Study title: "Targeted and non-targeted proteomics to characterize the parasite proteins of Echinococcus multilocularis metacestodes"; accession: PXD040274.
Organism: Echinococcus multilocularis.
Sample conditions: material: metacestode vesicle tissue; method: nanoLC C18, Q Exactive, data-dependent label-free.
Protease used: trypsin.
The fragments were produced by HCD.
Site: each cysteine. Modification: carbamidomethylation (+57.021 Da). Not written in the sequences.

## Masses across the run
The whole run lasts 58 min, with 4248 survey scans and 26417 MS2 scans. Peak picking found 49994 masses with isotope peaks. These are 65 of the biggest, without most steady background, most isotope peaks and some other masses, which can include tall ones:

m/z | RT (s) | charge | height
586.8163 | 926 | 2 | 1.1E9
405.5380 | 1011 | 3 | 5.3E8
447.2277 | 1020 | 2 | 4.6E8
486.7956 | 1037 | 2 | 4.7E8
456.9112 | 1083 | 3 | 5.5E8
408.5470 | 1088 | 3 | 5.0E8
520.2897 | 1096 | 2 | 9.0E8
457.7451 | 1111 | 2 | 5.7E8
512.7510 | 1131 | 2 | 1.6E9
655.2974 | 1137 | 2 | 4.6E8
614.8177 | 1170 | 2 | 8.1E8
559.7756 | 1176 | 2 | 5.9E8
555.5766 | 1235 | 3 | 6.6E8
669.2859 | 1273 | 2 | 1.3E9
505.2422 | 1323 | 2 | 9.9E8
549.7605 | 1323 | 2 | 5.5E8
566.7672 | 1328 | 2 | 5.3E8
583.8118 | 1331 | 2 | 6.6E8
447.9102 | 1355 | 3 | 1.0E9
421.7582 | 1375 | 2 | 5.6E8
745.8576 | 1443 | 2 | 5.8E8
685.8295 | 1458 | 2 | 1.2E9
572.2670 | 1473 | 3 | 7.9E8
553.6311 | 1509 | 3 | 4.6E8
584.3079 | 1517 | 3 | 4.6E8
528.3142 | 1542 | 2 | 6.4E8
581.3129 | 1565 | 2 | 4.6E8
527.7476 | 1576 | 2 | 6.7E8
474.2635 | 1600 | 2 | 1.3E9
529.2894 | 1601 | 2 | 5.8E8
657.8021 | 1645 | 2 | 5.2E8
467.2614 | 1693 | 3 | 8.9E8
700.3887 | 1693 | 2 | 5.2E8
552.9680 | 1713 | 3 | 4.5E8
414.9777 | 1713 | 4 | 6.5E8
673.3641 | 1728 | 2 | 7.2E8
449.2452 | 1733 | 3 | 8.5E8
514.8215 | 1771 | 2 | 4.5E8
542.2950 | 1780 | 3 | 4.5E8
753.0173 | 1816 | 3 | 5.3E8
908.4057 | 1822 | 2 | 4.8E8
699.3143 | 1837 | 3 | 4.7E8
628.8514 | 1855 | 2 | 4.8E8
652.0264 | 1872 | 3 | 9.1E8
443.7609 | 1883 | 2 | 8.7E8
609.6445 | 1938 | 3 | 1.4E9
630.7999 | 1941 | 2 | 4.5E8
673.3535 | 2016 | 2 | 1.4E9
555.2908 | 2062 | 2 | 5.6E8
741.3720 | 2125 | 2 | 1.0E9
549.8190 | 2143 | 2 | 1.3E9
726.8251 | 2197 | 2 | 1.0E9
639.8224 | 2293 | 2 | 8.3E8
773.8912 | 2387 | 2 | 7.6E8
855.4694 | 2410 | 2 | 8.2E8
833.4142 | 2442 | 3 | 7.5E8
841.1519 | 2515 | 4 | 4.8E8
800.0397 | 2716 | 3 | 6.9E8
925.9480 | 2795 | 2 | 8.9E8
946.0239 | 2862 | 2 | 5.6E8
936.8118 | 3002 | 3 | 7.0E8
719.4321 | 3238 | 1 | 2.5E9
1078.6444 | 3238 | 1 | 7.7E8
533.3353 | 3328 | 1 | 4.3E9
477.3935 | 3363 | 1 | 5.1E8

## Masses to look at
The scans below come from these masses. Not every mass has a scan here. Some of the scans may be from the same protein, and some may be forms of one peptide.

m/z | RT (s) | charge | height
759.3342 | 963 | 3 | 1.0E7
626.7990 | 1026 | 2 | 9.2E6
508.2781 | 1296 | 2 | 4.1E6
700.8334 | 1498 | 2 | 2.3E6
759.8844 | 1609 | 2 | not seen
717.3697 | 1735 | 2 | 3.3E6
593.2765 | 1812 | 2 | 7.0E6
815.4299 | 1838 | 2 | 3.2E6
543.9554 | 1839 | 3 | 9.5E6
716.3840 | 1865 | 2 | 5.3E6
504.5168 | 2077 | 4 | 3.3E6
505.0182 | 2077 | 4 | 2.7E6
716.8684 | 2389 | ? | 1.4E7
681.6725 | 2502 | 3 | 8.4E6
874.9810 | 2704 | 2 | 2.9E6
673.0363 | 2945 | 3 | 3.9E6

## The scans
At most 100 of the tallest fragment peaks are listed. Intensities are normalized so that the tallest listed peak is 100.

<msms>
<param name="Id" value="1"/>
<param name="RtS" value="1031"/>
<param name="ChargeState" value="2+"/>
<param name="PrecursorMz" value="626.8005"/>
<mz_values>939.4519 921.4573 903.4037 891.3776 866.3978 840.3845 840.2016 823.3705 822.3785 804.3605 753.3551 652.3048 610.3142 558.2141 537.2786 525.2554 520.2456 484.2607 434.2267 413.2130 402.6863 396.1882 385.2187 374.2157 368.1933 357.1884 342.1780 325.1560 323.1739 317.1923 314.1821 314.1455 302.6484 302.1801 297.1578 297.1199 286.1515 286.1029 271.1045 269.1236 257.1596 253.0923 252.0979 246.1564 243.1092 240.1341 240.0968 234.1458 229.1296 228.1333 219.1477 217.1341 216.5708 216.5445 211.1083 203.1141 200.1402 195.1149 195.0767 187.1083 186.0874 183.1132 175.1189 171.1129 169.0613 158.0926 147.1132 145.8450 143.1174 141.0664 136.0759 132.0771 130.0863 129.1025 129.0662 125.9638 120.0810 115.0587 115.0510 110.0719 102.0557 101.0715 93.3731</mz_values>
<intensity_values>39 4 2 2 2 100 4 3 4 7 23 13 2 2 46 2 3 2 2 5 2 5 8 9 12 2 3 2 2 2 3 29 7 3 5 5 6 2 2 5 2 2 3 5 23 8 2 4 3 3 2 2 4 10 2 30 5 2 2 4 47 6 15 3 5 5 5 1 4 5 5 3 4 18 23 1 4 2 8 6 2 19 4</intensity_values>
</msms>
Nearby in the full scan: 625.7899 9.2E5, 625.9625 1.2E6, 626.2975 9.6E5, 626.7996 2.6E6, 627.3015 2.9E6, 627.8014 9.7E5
Fragment assignments:
mz,ion
175.1189,y1
246.1564,y2
317.1923,y3
374.2157,y4
537.2786,y5
652.3048,y6
753.3551,y7
840.3845,y8
939.4519,y9
129.0662,b2
186.0874,b3
314.1455,b4
413.2130,b5
229.1296,y2-NH3
357.1884,y4-NH3
822.3785,y8-H2O
525.2554,y10-H2O 2+
297.1199,b4-NH3
396.1882,b5-NH3
101.0715,a2
158.0926,a3
286.1515,a4
385.2187,a5
115.0510,int GG
187.1083,int VS
200.1402,int QV-CO
228.1333,int QV
243.1092,int GGQ
342.1780,int GGQV
136.0759,Y immonium
Suggested sequence: AGGQVSTDYGAAR, near certain
Protein: Phosphatidylinositol glycan biosynthesis class s (EmuJ_000476700, A0A068Y340)

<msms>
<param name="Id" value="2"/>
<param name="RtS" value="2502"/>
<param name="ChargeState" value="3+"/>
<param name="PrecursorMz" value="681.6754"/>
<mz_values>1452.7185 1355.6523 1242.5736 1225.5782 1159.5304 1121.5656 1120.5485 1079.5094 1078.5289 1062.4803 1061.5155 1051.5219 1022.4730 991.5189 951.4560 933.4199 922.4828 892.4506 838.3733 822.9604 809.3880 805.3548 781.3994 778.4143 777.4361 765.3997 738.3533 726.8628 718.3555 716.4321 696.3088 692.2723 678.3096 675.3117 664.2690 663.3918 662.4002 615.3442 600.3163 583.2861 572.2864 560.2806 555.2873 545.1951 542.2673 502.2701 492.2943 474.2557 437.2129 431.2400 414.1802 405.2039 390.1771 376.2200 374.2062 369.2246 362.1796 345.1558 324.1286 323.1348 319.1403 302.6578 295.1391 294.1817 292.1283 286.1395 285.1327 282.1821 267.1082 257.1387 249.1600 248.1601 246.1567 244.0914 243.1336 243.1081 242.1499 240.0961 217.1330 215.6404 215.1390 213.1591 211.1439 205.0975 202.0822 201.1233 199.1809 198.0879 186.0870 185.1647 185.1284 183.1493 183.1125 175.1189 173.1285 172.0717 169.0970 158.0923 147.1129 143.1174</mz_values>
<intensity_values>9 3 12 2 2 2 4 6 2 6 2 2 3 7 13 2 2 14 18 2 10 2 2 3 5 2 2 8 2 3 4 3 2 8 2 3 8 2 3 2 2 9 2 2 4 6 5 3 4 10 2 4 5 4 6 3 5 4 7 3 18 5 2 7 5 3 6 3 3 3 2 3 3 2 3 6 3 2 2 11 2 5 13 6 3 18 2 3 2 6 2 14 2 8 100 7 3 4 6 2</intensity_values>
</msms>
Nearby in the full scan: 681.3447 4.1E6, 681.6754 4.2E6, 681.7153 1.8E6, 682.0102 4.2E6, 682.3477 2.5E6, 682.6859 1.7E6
Fragment assignments:
mz,ion
147.1129,y1
294.1817,y2
431.2400,y3
560.2806,y4
675.3117,y5
838.3733,y6
951.4560,y7
1079.5094,y8
1242.5736,y9
1355.6523,y10
1452.7185,y11
726.8628,y11 2+
201.1233,b2
542.2673,y4-H2O
1061.5155,y8-H2O
1062.4803,y8-NH3
718.3555,y11-NH3 2+
183.1125,b2-H2O
572.2864,b6-H2O
173.1285,a2
158.0923,int NA-CO
169.0970,int AP
172.0717,int GN
183.1493,int PL-CO
186.0870,int NA
205.0975,int FG
211.1439,int PL
242.1499,int QI
243.1081,int GNA
257.1387,int HF-CO
267.1082,int EH
282.1821,int APL
285.1327,int HF
292.1283,int YQ
319.1403,int FGN
374.2062,int PLY
390.1771,int FGNA
414.1802,int EHF
545.1951,int YDEH
778.4143,int PLYQIY
Suggested sequence: SIFGNAPLYQIYDEHFK with an M+1 precursor, near certain
Protein: Rho guanine nucleotide exchange factor 16 (EmuJ_000237400, A0A087W205)

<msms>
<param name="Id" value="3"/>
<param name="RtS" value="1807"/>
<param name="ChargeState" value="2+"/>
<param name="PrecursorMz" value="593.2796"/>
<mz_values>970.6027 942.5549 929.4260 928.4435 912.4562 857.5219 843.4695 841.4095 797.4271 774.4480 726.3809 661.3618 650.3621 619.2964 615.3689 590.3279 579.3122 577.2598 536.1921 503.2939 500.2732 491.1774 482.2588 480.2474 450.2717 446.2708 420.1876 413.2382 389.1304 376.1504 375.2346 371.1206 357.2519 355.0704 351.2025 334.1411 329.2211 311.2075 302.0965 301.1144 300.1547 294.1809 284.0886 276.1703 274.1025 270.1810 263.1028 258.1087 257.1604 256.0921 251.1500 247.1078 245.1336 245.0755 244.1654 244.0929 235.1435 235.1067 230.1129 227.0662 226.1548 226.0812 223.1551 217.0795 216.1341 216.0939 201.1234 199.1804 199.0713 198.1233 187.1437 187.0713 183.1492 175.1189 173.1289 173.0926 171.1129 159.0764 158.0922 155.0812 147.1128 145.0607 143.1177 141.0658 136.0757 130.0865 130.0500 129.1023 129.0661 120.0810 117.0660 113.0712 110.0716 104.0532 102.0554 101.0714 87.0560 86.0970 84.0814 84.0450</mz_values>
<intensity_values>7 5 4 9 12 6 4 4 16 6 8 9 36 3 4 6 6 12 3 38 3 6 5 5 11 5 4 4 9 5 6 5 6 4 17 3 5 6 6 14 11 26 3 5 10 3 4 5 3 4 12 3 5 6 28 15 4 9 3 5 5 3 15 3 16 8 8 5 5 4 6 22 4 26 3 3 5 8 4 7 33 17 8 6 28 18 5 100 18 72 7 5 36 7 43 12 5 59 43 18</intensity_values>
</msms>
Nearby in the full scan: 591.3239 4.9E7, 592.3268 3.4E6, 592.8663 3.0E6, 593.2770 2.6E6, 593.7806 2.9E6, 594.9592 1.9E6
Fragment assignments:
mz,ion
175.1189,y1
375.2346,y3
446.2708,y4
503.2939,y5
650.3621,y6
797.4271,y7
912.4562,y8
145.0607,b2
274.1025,b3
389.1304,b4
536.1921,b5
158.0922,y1-NH3
257.1604,y2-NH3
256.0921,b3-H2O
371.1206,b4-H2O
117.0660,a2
230.1129,int GAT
284.0886,int GED-H2O
302.0965,int GED
84.0450,E-H2O immonium
102.0554,E immonium
120.0810,F immonium
Suggested sequence: SGEDFFGATVR, near certain
Protein: MAGUK p55 subfamily (EmuJ_000494200, A0A068XYY6)

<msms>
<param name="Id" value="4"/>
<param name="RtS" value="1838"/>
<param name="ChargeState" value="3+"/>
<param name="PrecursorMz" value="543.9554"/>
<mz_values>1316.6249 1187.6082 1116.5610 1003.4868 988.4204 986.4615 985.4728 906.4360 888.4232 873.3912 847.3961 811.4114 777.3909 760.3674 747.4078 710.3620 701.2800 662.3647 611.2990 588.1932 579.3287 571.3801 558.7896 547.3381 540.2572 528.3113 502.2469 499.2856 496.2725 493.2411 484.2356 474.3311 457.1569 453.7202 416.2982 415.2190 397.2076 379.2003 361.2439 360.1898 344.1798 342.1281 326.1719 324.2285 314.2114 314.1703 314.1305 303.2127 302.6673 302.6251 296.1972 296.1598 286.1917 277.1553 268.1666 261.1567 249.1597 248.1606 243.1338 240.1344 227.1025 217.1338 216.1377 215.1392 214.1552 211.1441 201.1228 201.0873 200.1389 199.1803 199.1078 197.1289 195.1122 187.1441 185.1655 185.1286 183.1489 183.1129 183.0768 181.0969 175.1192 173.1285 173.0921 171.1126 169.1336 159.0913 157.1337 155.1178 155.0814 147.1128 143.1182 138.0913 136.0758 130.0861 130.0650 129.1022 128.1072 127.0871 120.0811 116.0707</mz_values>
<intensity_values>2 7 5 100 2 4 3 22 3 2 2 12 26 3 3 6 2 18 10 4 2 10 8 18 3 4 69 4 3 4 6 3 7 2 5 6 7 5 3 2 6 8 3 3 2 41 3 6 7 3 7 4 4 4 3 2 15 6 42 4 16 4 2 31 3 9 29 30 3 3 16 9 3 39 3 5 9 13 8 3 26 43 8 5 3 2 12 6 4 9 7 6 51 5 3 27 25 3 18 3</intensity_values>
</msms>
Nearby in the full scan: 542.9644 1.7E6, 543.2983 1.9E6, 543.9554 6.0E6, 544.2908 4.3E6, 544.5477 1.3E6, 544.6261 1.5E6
Fragment assignments:
mz,ion
175.1192,y1
303.2127,y2
416.2982,y3
547.3381,y4
662.3647,y5
777.3909,y6
906.4360,y7
453.7202,y7 2+
1003.4868,y8
502.2469,y8 2+
1116.5610,y9
558.7896,y9 2+
1187.6082,y10
201.1228,b2
200.1389,y3-NH3 2+
760.3674,y6-NH3
888.4232,y7-H2O
985.4728,y8-H2O
986.4615,y8-NH3
493.2411,y8-H2O 2+
183.1129,b2-H2O
296.1972,b3-H2O
496.2725,b5-H2O
173.1285,a2
157.1337,int AL-CO
173.0921,int EA-CO
183.0768,int EA-H2O
183.1489,int LP-CO
185.1286,int AL
187.1441,int TI-CO
197.1289,int TI-H2O
199.1078,int PE-CO
201.0873,int EA
211.1441,int LP
215.1392,int TI
227.1025,int PE
243.1338,int IE
296.1598,int IEA-H2O
314.1703,int IEA
326.1719,int TIE-H2O
342.1281,int PED
344.1798,int TIE
415.2190,int TIEA
457.1569,int PEDD
588.1932,int PEDDM
701.2800,int PEDDMI
Suggested sequence: VTIEALPEDDMIKR, near certain
Protein: Rho guanine nucleotide exchange factor 16 (EmuJ_000237400, A0A087W205)
Likely co-fragmented peptide: YLTVAAMYR, 2+, precursor 544.28. Ions: b2 277.1553, y4 540.2572, y5 611.2990, y6 710.3620, y7 811.4114

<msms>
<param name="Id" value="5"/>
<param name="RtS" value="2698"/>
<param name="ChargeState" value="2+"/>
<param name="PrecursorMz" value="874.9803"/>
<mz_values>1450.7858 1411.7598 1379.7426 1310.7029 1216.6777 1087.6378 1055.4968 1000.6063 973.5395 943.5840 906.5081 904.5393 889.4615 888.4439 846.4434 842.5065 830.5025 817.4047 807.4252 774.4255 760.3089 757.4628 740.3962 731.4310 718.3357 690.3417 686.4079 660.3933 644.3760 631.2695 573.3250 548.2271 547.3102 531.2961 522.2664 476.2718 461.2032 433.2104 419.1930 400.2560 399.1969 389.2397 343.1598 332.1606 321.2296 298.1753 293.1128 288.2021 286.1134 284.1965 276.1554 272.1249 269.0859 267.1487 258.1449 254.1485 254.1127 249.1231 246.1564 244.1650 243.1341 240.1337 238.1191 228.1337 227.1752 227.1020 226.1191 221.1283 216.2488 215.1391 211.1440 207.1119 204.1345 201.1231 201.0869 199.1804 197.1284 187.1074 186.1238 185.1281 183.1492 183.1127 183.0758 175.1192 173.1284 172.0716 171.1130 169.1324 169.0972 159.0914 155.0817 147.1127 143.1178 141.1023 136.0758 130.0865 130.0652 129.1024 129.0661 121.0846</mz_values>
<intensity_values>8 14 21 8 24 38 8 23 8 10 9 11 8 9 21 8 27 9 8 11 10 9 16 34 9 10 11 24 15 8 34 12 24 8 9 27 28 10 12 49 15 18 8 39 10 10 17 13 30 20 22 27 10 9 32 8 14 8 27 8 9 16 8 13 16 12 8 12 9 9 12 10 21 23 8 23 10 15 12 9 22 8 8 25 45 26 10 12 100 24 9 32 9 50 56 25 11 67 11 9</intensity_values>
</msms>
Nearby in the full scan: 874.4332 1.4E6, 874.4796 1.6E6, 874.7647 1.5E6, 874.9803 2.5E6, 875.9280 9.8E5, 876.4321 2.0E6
Fragment assignments:
mz,ion
147.1127,y1
276.1554,y2
389.2397,y3
476.2718,y4
547.3102,y5
660.3933,y6
731.4310,y7
830.5025,y8
943.5840,y9
1000.6063,y10
1087.6378,y11
1216.6777,y12
1379.7426,y13
1450.7858,y14
774.4255,y15 2+
201.1231,b2
298.1753,b3
129.1024,y1-H2O
130.0865,y1-NH3
258.1449,y2-H2O
183.1127,b2-H2O
173.1284,a2
284.1965,int LVA
332.1606,int PAY
461.2032,int PAYE
136.0758,Y immonium
Suggested sequence: SLPAYESGLVALASLEK with an M+1 precursor, near certain
Protein: Rho guanine nucleotide exchange factor 16 (EmuJ_000237400, A0A087W205)

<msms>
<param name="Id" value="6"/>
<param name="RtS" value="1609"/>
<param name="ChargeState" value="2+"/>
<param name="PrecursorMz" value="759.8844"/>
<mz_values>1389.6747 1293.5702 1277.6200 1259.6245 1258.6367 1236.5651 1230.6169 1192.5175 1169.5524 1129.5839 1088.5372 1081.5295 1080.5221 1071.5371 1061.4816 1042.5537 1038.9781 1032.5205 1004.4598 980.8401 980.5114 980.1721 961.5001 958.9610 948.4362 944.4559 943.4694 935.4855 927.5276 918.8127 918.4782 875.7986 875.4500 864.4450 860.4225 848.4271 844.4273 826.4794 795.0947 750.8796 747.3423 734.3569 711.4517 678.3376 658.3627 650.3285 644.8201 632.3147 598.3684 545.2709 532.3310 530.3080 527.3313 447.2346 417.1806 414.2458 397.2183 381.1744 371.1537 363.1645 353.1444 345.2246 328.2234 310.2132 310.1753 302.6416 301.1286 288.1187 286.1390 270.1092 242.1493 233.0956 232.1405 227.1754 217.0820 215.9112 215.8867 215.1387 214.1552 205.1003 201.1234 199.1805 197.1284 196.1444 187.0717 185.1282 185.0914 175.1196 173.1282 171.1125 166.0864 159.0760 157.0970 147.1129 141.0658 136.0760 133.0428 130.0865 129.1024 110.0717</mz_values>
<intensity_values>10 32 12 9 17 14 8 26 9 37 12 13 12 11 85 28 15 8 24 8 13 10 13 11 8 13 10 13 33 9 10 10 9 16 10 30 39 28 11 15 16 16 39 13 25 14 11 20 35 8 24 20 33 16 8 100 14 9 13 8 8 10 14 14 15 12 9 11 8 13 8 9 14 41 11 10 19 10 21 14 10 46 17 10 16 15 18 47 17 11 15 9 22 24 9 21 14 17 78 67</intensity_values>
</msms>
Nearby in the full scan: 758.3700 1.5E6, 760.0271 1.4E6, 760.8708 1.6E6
Fragment assignments:
mz,ion
175.1196,y1
414.2458,y4
527.3313,y5
598.3684,y6
711.4517,y7
826.4794,y8
927.5276,y9
1042.5537,y10
1129.5839,y11
187.0717,b2
288.1187,b3
397.2183,y4-NH3
270.1092,b3-H2O
371.1537,b4-H2O
159.0760,a2
Suggested sequence: ADTTSDTDLALPAAR with an M+1 precursor, very likely

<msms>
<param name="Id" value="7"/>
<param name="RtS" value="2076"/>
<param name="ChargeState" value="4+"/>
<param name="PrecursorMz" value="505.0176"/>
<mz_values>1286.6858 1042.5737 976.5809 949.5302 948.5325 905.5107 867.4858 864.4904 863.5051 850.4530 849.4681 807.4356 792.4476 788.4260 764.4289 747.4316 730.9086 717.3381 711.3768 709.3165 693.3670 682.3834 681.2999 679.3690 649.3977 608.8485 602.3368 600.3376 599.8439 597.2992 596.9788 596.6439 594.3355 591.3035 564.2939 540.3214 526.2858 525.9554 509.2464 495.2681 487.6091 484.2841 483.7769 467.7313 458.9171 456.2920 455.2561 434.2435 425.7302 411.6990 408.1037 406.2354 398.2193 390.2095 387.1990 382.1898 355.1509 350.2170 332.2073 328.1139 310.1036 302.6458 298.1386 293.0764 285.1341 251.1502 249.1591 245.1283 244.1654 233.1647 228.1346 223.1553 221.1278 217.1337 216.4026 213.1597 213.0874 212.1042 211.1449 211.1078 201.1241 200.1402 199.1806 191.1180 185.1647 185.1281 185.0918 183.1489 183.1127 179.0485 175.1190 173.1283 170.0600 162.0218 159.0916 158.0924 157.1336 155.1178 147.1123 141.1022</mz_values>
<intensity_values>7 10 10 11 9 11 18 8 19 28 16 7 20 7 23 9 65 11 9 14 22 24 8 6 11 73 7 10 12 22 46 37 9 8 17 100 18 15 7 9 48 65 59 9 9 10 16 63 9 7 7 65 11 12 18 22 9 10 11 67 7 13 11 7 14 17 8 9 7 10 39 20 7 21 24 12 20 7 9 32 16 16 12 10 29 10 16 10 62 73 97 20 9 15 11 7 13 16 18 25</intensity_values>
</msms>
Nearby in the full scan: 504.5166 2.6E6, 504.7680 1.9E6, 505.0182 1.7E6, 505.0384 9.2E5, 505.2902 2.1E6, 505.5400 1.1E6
Fragment assignments:
mz,ion
175.1190,y1
387.1990,y3
867.4858,y7
434.2435,y7 2+
483.7769,y8 2+
540.3214,y9 2+
608.8485,y10 2+
406.2354,y10 3+
682.3834,y11 2+
455.2561,y11 3+
730.9086,y12 2+
487.6091,y12 3+
788.4260,y13 2+
525.9554,y13 3+
564.2939,y14 3+
596.6439,y15 3+
228.1346,b2
158.0924,y1-NH3
849.4681,y7-H2O
850.4530,y7-NH3
425.7302,y7-NH3 2+
948.5325,y8-H2O
949.5302,y8-NH3
599.8439,y10-H2O 2+
600.3376,y10-NH3 2+
211.1078,b2-NH3
200.1402,a2
185.0918,int PD-CO
185.1647,int IV-CO
212.1042,int NP
213.0874,int PD
213.1597,int IV
217.1337,int PF-CO
223.1553,int HI-CO
245.1283,int PF
251.1502,int HI
285.1341,int FH
328.1139,int PDD
350.2170,int HIV
382.1898,int PFH
398.2193,int FHI
495.2681,int PFHI
693.3670,int PNIRPD
526.2858,y13 3+ M+1
596.9788,y15 3+ M+1
Suggested sequence: INPDDPFHIVPNIRPDR with an M+2 precursor, near certain
Protein: Rho guanine nucleotide exchange factor 16 (EmuJ_000237400, A0A087W205)

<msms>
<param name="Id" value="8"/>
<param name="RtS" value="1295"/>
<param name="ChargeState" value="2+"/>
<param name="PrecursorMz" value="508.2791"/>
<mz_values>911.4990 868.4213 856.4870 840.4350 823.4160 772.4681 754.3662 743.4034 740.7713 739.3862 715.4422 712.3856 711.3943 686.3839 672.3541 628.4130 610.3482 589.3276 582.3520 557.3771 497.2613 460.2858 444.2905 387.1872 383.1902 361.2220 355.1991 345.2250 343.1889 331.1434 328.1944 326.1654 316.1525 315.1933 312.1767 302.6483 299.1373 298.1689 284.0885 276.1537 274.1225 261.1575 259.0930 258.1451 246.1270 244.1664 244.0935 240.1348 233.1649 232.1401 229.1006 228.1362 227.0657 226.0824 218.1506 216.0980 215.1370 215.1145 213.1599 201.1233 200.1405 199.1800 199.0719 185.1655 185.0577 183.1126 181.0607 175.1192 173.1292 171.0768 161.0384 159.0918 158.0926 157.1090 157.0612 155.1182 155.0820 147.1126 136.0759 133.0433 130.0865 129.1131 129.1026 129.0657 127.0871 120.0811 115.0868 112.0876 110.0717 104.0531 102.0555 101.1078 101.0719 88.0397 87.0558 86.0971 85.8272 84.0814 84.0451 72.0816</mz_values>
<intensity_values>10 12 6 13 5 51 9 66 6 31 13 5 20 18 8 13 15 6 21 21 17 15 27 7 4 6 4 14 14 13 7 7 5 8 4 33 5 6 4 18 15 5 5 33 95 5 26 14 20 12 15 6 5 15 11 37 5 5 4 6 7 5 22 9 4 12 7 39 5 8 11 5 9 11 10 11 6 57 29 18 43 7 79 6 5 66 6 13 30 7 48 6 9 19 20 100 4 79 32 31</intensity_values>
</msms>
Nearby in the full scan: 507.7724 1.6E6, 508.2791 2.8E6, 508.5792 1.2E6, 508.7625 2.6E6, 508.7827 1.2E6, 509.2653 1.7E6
Fragment assignments:
mz,ion
175.1192,y1
232.1401,y2
345.2250,y3
444.2905,y4
557.3771,y5
628.4130,y6
715.4422,y7
772.4681,y8
244.0935,b2
157.1090,y1-H2O
158.0926,y1-NH3
215.1145,y2-NH3
328.1944,y3-NH3
226.0824,b2-H2O
227.0657,b2-NH3
284.0885,b3-NH3
87.0558,a1
216.0980,a2
72.0816,V immonium
84.0451,E-H2O immonium
86.0971,L/I immonium
102.0555,E immonium
112.0876,R-NH3 immonium
129.1131,R immonium
Suggested sequence: NEGSAIVIGR, near certain
Protein: MAGUK p55 subfamily (EmuJ_000494200, A0A068XYY6)
Likely co-fragmented peptide: CLGPEVVSR, 2+, precursor 508.76. Ions: b2 274.1225, b3 331.1434, y3 361.2220, y4 460.2858, y5 589.3276, y6 686.3839, y7 743.4034, y8 856.4870

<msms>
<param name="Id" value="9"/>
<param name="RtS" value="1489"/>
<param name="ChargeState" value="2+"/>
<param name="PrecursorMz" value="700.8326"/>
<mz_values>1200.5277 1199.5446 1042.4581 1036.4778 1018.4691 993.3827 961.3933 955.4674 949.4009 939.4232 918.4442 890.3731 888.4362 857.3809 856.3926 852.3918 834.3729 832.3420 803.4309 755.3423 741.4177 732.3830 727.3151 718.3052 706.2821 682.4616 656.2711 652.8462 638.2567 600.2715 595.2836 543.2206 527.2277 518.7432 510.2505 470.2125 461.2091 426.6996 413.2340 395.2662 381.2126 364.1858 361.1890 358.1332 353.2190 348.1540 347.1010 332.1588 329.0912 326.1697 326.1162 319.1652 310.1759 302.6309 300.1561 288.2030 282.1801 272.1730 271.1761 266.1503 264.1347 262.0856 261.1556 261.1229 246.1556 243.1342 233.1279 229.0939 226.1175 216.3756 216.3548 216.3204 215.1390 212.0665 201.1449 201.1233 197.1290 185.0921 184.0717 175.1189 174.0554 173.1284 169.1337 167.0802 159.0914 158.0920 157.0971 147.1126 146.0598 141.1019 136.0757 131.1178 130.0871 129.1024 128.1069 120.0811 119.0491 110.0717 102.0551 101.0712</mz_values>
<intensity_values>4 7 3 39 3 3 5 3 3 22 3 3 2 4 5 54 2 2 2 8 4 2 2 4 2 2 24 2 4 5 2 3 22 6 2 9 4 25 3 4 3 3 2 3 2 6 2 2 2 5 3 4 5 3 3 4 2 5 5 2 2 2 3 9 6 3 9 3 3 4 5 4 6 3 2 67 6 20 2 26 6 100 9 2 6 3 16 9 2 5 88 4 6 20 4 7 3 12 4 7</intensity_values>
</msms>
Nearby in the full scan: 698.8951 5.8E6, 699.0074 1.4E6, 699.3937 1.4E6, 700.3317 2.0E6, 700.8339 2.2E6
Fragment assignments:
mz,ion
147.1126,y1
310.1759,y2
527.2277,y4
656.2711,y5
755.3423,y6
852.3918,y7
426.6996,y7 2+
939.4232,y8
1036.4778,y9
518.7432,y9 2+
1199.5446,y10
600.2715,y10 2+
201.1233,b2
364.1858,b3
129.1024,y1-H2O
130.0871,y1-NH3
638.2567,y5-H2O
461.2091,y8-H2O 2+
1018.4691,y9-H2O
173.1284,a2
157.0971,int PS-CO
167.0802,int PS-H2O
169.1337,int PV-CO
185.0921,int PS
197.1290,int PV
233.1279,int YP-CO
261.1229,int YP
326.1697,int PVE
329.0912,int EGC-H2O
347.1010,int EGC
348.1540,int YPS
381.2126,int PSPV
543.2206,int PVEGC
706.2821,int PVEGCY
102.0551,E immonium
136.0757,Y immonium
Suggested sequence: TVYPSPVEGCYK with an M+1 precursor, near certain
Protein: MAGUK p55 subfamily (EmuJ_000494200, A0A068XYY6)

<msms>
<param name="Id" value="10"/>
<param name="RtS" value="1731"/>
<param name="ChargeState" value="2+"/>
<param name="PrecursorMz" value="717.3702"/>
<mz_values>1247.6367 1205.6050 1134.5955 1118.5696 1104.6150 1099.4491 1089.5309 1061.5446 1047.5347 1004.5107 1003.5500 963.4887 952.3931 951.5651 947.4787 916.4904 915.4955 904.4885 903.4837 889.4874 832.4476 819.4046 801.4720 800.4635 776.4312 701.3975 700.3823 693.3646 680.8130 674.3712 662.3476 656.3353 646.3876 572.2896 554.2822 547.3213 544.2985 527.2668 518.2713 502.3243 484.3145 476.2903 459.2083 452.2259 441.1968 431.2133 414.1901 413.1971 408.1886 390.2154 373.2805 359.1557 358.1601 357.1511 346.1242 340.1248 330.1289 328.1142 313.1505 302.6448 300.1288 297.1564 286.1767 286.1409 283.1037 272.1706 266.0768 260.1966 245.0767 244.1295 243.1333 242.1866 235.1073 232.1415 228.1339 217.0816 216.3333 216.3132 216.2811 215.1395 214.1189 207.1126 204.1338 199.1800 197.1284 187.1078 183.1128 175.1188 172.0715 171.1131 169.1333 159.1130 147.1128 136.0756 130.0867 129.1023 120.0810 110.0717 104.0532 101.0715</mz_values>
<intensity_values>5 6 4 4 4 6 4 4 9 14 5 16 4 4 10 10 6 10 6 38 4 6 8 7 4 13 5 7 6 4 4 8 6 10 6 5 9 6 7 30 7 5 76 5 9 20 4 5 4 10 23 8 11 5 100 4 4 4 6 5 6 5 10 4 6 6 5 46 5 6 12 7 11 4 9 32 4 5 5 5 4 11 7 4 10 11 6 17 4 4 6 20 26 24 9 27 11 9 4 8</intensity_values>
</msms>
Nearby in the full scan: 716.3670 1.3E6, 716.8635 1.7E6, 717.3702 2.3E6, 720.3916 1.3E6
Fragment assignments:
mz,ion
175.1188,y1
232.1415,y2
452.2259,y4
693.3646,y6
889.4874,y8
1004.5107,y9
1247.6367,y12
187.1078,b2
572.2896,y11-NH3 2+
313.1505,b4-H2O
159.1130,a2
101.0715,Q immonium
136.0756,Y immonium
Suggested sequence: SVSGVDPVLQGYGR, near certain
Protein: Proteasome inhibitor (EmuJ_000966000, A0A068YIE2)

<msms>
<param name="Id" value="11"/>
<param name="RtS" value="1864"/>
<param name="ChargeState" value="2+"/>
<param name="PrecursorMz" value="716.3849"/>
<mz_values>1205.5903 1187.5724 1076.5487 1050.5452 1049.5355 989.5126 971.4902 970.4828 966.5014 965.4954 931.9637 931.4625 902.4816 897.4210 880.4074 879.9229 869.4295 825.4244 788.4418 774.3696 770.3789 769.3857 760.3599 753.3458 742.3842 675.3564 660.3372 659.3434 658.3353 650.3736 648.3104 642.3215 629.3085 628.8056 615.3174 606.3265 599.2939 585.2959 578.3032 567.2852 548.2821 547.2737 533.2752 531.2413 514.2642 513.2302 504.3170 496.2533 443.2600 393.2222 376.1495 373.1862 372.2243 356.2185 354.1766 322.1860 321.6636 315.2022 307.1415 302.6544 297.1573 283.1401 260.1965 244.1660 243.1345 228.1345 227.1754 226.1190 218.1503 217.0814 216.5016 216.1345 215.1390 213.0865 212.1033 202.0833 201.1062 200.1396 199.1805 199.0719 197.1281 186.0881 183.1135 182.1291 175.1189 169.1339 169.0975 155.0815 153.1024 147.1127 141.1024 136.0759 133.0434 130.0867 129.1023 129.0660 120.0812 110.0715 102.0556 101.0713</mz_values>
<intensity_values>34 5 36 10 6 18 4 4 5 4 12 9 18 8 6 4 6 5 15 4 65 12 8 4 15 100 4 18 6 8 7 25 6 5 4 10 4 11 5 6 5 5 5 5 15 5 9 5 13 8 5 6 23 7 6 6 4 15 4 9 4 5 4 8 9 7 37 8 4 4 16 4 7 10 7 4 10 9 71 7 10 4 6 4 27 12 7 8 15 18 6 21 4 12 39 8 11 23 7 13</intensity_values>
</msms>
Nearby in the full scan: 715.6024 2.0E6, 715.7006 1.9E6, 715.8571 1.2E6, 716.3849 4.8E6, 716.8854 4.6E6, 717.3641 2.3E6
Fragment assignments:
mz,ion
175.1189,y1
322.1860,y2
393.2222,y3
578.3032,y5
675.3564,y6
788.4418,y7
902.4816,y8
989.5126,y9
1076.5487,y10
1205.5903,y11
227.1754,b2
356.2185,b3
658.3353,y6-NH3
1187.5724,y11-H2O
199.1805,a2
283.1401,int PNA
354.1766,int PNAA
102.0556,E immonium
120.0812,F immonium
Suggested sequence: LLESSNLPNAAFR, near certain
Protein: Rho guanine nucleotide exchange factor 16 (EmuJ_000237400, A0A087W205)

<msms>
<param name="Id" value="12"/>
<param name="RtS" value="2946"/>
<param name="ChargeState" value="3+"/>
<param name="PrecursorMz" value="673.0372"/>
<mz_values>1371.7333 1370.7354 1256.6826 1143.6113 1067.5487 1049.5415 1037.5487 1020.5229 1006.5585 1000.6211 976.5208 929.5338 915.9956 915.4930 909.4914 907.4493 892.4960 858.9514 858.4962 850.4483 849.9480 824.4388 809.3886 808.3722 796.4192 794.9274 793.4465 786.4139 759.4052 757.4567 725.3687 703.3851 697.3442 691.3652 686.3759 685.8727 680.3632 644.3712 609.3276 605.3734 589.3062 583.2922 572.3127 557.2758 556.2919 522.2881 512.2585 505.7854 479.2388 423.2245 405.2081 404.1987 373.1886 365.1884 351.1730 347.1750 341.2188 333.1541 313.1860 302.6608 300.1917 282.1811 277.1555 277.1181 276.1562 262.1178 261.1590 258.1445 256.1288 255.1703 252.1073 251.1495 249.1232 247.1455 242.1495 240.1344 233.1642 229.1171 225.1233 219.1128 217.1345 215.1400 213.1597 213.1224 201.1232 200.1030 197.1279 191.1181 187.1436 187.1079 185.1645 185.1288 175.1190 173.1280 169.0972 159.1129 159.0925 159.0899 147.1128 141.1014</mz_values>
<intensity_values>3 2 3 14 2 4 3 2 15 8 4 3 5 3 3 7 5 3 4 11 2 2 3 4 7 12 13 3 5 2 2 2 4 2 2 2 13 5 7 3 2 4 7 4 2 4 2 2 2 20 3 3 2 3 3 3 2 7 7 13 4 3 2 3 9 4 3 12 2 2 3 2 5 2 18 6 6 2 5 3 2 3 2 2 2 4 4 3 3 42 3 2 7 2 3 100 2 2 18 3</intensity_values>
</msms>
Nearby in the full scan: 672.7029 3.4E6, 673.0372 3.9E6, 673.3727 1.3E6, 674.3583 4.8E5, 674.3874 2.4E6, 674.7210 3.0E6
Fragment assignments:
mz,ion
147.1128,y1
276.1562,y2
423.2245,y3
522.2881,y4
609.3276,y5
680.3632,y6
793.4465,y7
892.4960,y8
1006.5585,y9
1143.6113,y10
572.3127,y10 2+
1256.6826,y11
1370.7354,y12
685.8727,y12 2+
759.4052,y13 2+
794.9274,y14 2+
858.9514,y15 2+
915.4930,y16 2+
187.1079,b2
300.1917,b3
258.1445,y2-H2O
405.2081,y3-H2O
786.4139,y14-NH3 2+
849.9480,y15-H2O 2+
850.4483,y15-NH3 2+
169.0972,b2-H2O
282.1811,b3-H2O
159.1129,a2
185.1288,int IA
185.1645,int VL-CO
191.1181,int AF-CO
200.1030,int QA
213.1597,int VL
219.1128,int AF
242.1495,int LQ
247.1455,int VF
249.1232,int FE-CO
251.1495,int LH
252.1073,int HN
262.1178,int FN
277.1181,int FE
313.1860,int LQA
333.1541,int AFN
341.2188,int VLQ
479.2388,int NLHN
512.2585,int FNLH
686.3759,y12 2+ M+1
915.9956,y16 2+ M+1
1371.7333,y12 M+1
Suggested sequence: SVLQAFNLHNVIASVFEK with an M+1 precursor, near certain
Protein: MAGUK p55 subfamily (EmuJ_000494200, A0A068XYY6)

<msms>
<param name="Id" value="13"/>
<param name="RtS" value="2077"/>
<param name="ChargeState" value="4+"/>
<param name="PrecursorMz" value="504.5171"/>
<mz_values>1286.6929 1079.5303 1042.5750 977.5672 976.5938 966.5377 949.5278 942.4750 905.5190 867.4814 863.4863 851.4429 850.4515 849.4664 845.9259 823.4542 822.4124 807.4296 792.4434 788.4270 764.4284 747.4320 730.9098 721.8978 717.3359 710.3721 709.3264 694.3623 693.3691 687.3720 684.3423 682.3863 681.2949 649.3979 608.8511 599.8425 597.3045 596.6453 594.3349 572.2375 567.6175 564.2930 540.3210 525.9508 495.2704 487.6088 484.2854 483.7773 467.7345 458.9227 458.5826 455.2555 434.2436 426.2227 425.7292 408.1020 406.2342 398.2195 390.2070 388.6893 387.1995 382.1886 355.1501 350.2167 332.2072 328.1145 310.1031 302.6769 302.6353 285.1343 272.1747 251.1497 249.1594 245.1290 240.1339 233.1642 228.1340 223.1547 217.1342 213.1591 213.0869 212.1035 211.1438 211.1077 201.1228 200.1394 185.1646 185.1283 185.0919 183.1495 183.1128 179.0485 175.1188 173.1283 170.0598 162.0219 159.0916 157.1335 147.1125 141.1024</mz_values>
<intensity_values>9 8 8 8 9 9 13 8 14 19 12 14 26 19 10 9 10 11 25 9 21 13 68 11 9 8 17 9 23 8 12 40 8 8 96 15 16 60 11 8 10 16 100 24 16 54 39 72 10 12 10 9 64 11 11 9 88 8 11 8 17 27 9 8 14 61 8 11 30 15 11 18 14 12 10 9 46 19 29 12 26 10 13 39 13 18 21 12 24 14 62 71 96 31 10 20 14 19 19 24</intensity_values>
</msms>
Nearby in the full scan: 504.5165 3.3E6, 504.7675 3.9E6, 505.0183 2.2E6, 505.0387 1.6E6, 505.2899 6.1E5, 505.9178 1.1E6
Fragment assignments:
mz,ion
175.1188,y1
387.1995,y3
867.4814,y7
434.2436,y7 2+
966.5377,y8
483.7773,y8 2+
540.3210,y9 2+
608.8511,y10 2+
406.2342,y10 3+
682.3863,y11 2+
455.2555,y11 3+
730.9098,y12 2+
487.6088,y12 3+
788.4270,y13 2+
525.9508,y13 3+
845.9259,y14 2+
564.2930,y14 3+
596.6453,y15 3+
228.1340,b2
849.4664,y7-H2O
850.4515,y7-NH3
425.7292,y7-NH3 2+
949.5278,y8-NH3
599.8425,y10-H2O 2+
721.8978,y12-H2O 2+
942.4750,y16-H2O 2+
211.1077,b2-NH3
200.1394,a2
185.0919,int PD-CO
185.1646,int IV-CO
212.1035,int NP
213.0869,int PD
213.1591,int IV
217.1342,int PF-CO
223.1547,int HI-CO
245.1290,int PF
251.1497,int HI
285.1343,int FH
328.1145,int PDD
350.2167,int HIV
382.1886,int PFH
398.2195,int FHI
495.2704,int PFHI
572.2375,int PDDPF
693.3691,int PNIRPD
Suggested sequence: INPDDPFHIVPNIRPDR, near certain
Protein: Rho guanine nucleotide exchange factor 16 (EmuJ_000237400, A0A087W205)

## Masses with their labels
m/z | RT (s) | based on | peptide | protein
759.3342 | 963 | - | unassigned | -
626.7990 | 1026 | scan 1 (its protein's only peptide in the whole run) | AGGQVSTDYGAAR | Phosphatidylinositol glycan biosynthesis class s (A0A068Y340) (rests on one peptide)
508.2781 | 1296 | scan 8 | NEGSAIVIGR | MAGUK p55 subfamily (A0A068XYY6)
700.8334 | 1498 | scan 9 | TVYPSPVEGCYK with an M+1 precursor | MAGUK p55 subfamily (A0A068XYY6)
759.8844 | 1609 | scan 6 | ADTTSDTDLALPAAR with an M+1 precursor | -
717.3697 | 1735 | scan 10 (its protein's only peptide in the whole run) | SVSGVDPVLQGYGR | Proteasome inhibitor (A0A068YIE2) (rests on one peptide)
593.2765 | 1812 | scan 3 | SGEDFFGATVR | MAGUK p55 subfamily (A0A068XYY6)
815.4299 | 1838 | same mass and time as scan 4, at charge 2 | VTIEALPEDDMIKR | Rho guanine nucleotide exchange factor 16 (A0A087W205)
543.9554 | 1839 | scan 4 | VTIEALPEDDMIKR | Rho guanine nucleotide exchange factor 16 (A0A087W205)
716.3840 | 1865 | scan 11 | LLESSNLPNAAFR | Rho guanine nucleotide exchange factor 16 (A0A087W205)
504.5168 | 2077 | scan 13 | INPDDPFHIVPNIRPDR | Rho guanine nucleotide exchange factor 16 (A0A087W205)
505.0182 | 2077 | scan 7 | INPDDPFHIVPNIRPDR with an M+2 precursor | Rho guanine nucleotide exchange factor 16 (A0A087W205)
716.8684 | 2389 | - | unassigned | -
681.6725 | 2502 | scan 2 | SIFGNAPLYQIYDEHFK with an M+1 precursor | Rho guanine nucleotide exchange factor 16 (A0A087W205)
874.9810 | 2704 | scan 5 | SLPAYESGLVALASLEK with an M+1 precursor | Rho guanine nucleotide exchange factor 16 (A0A087W205)
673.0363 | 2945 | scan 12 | SVLQAFNLHNVIASVFEK with an M+1 precursor | MAGUK p55 subfamily (A0A068XYY6)

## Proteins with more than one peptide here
- Scans 2, 4, 5, 7, 11 and 13: 5 peptides of Rho guanine nucleotide exchange factor 16 (EmuJ_000237400, A0A087W205). These scans cover residues 161-177, 471-487, 536-548, 594-607 and 614-630 of its 847 residues.
- Scans 3, 8, 9 and 12: 4 peptides of MAGUK p55 subfamily (EmuJ_000494200, A0A068XYY6). These scans cover residues 139-156, 247-258 and 285-305 of its 839 residues.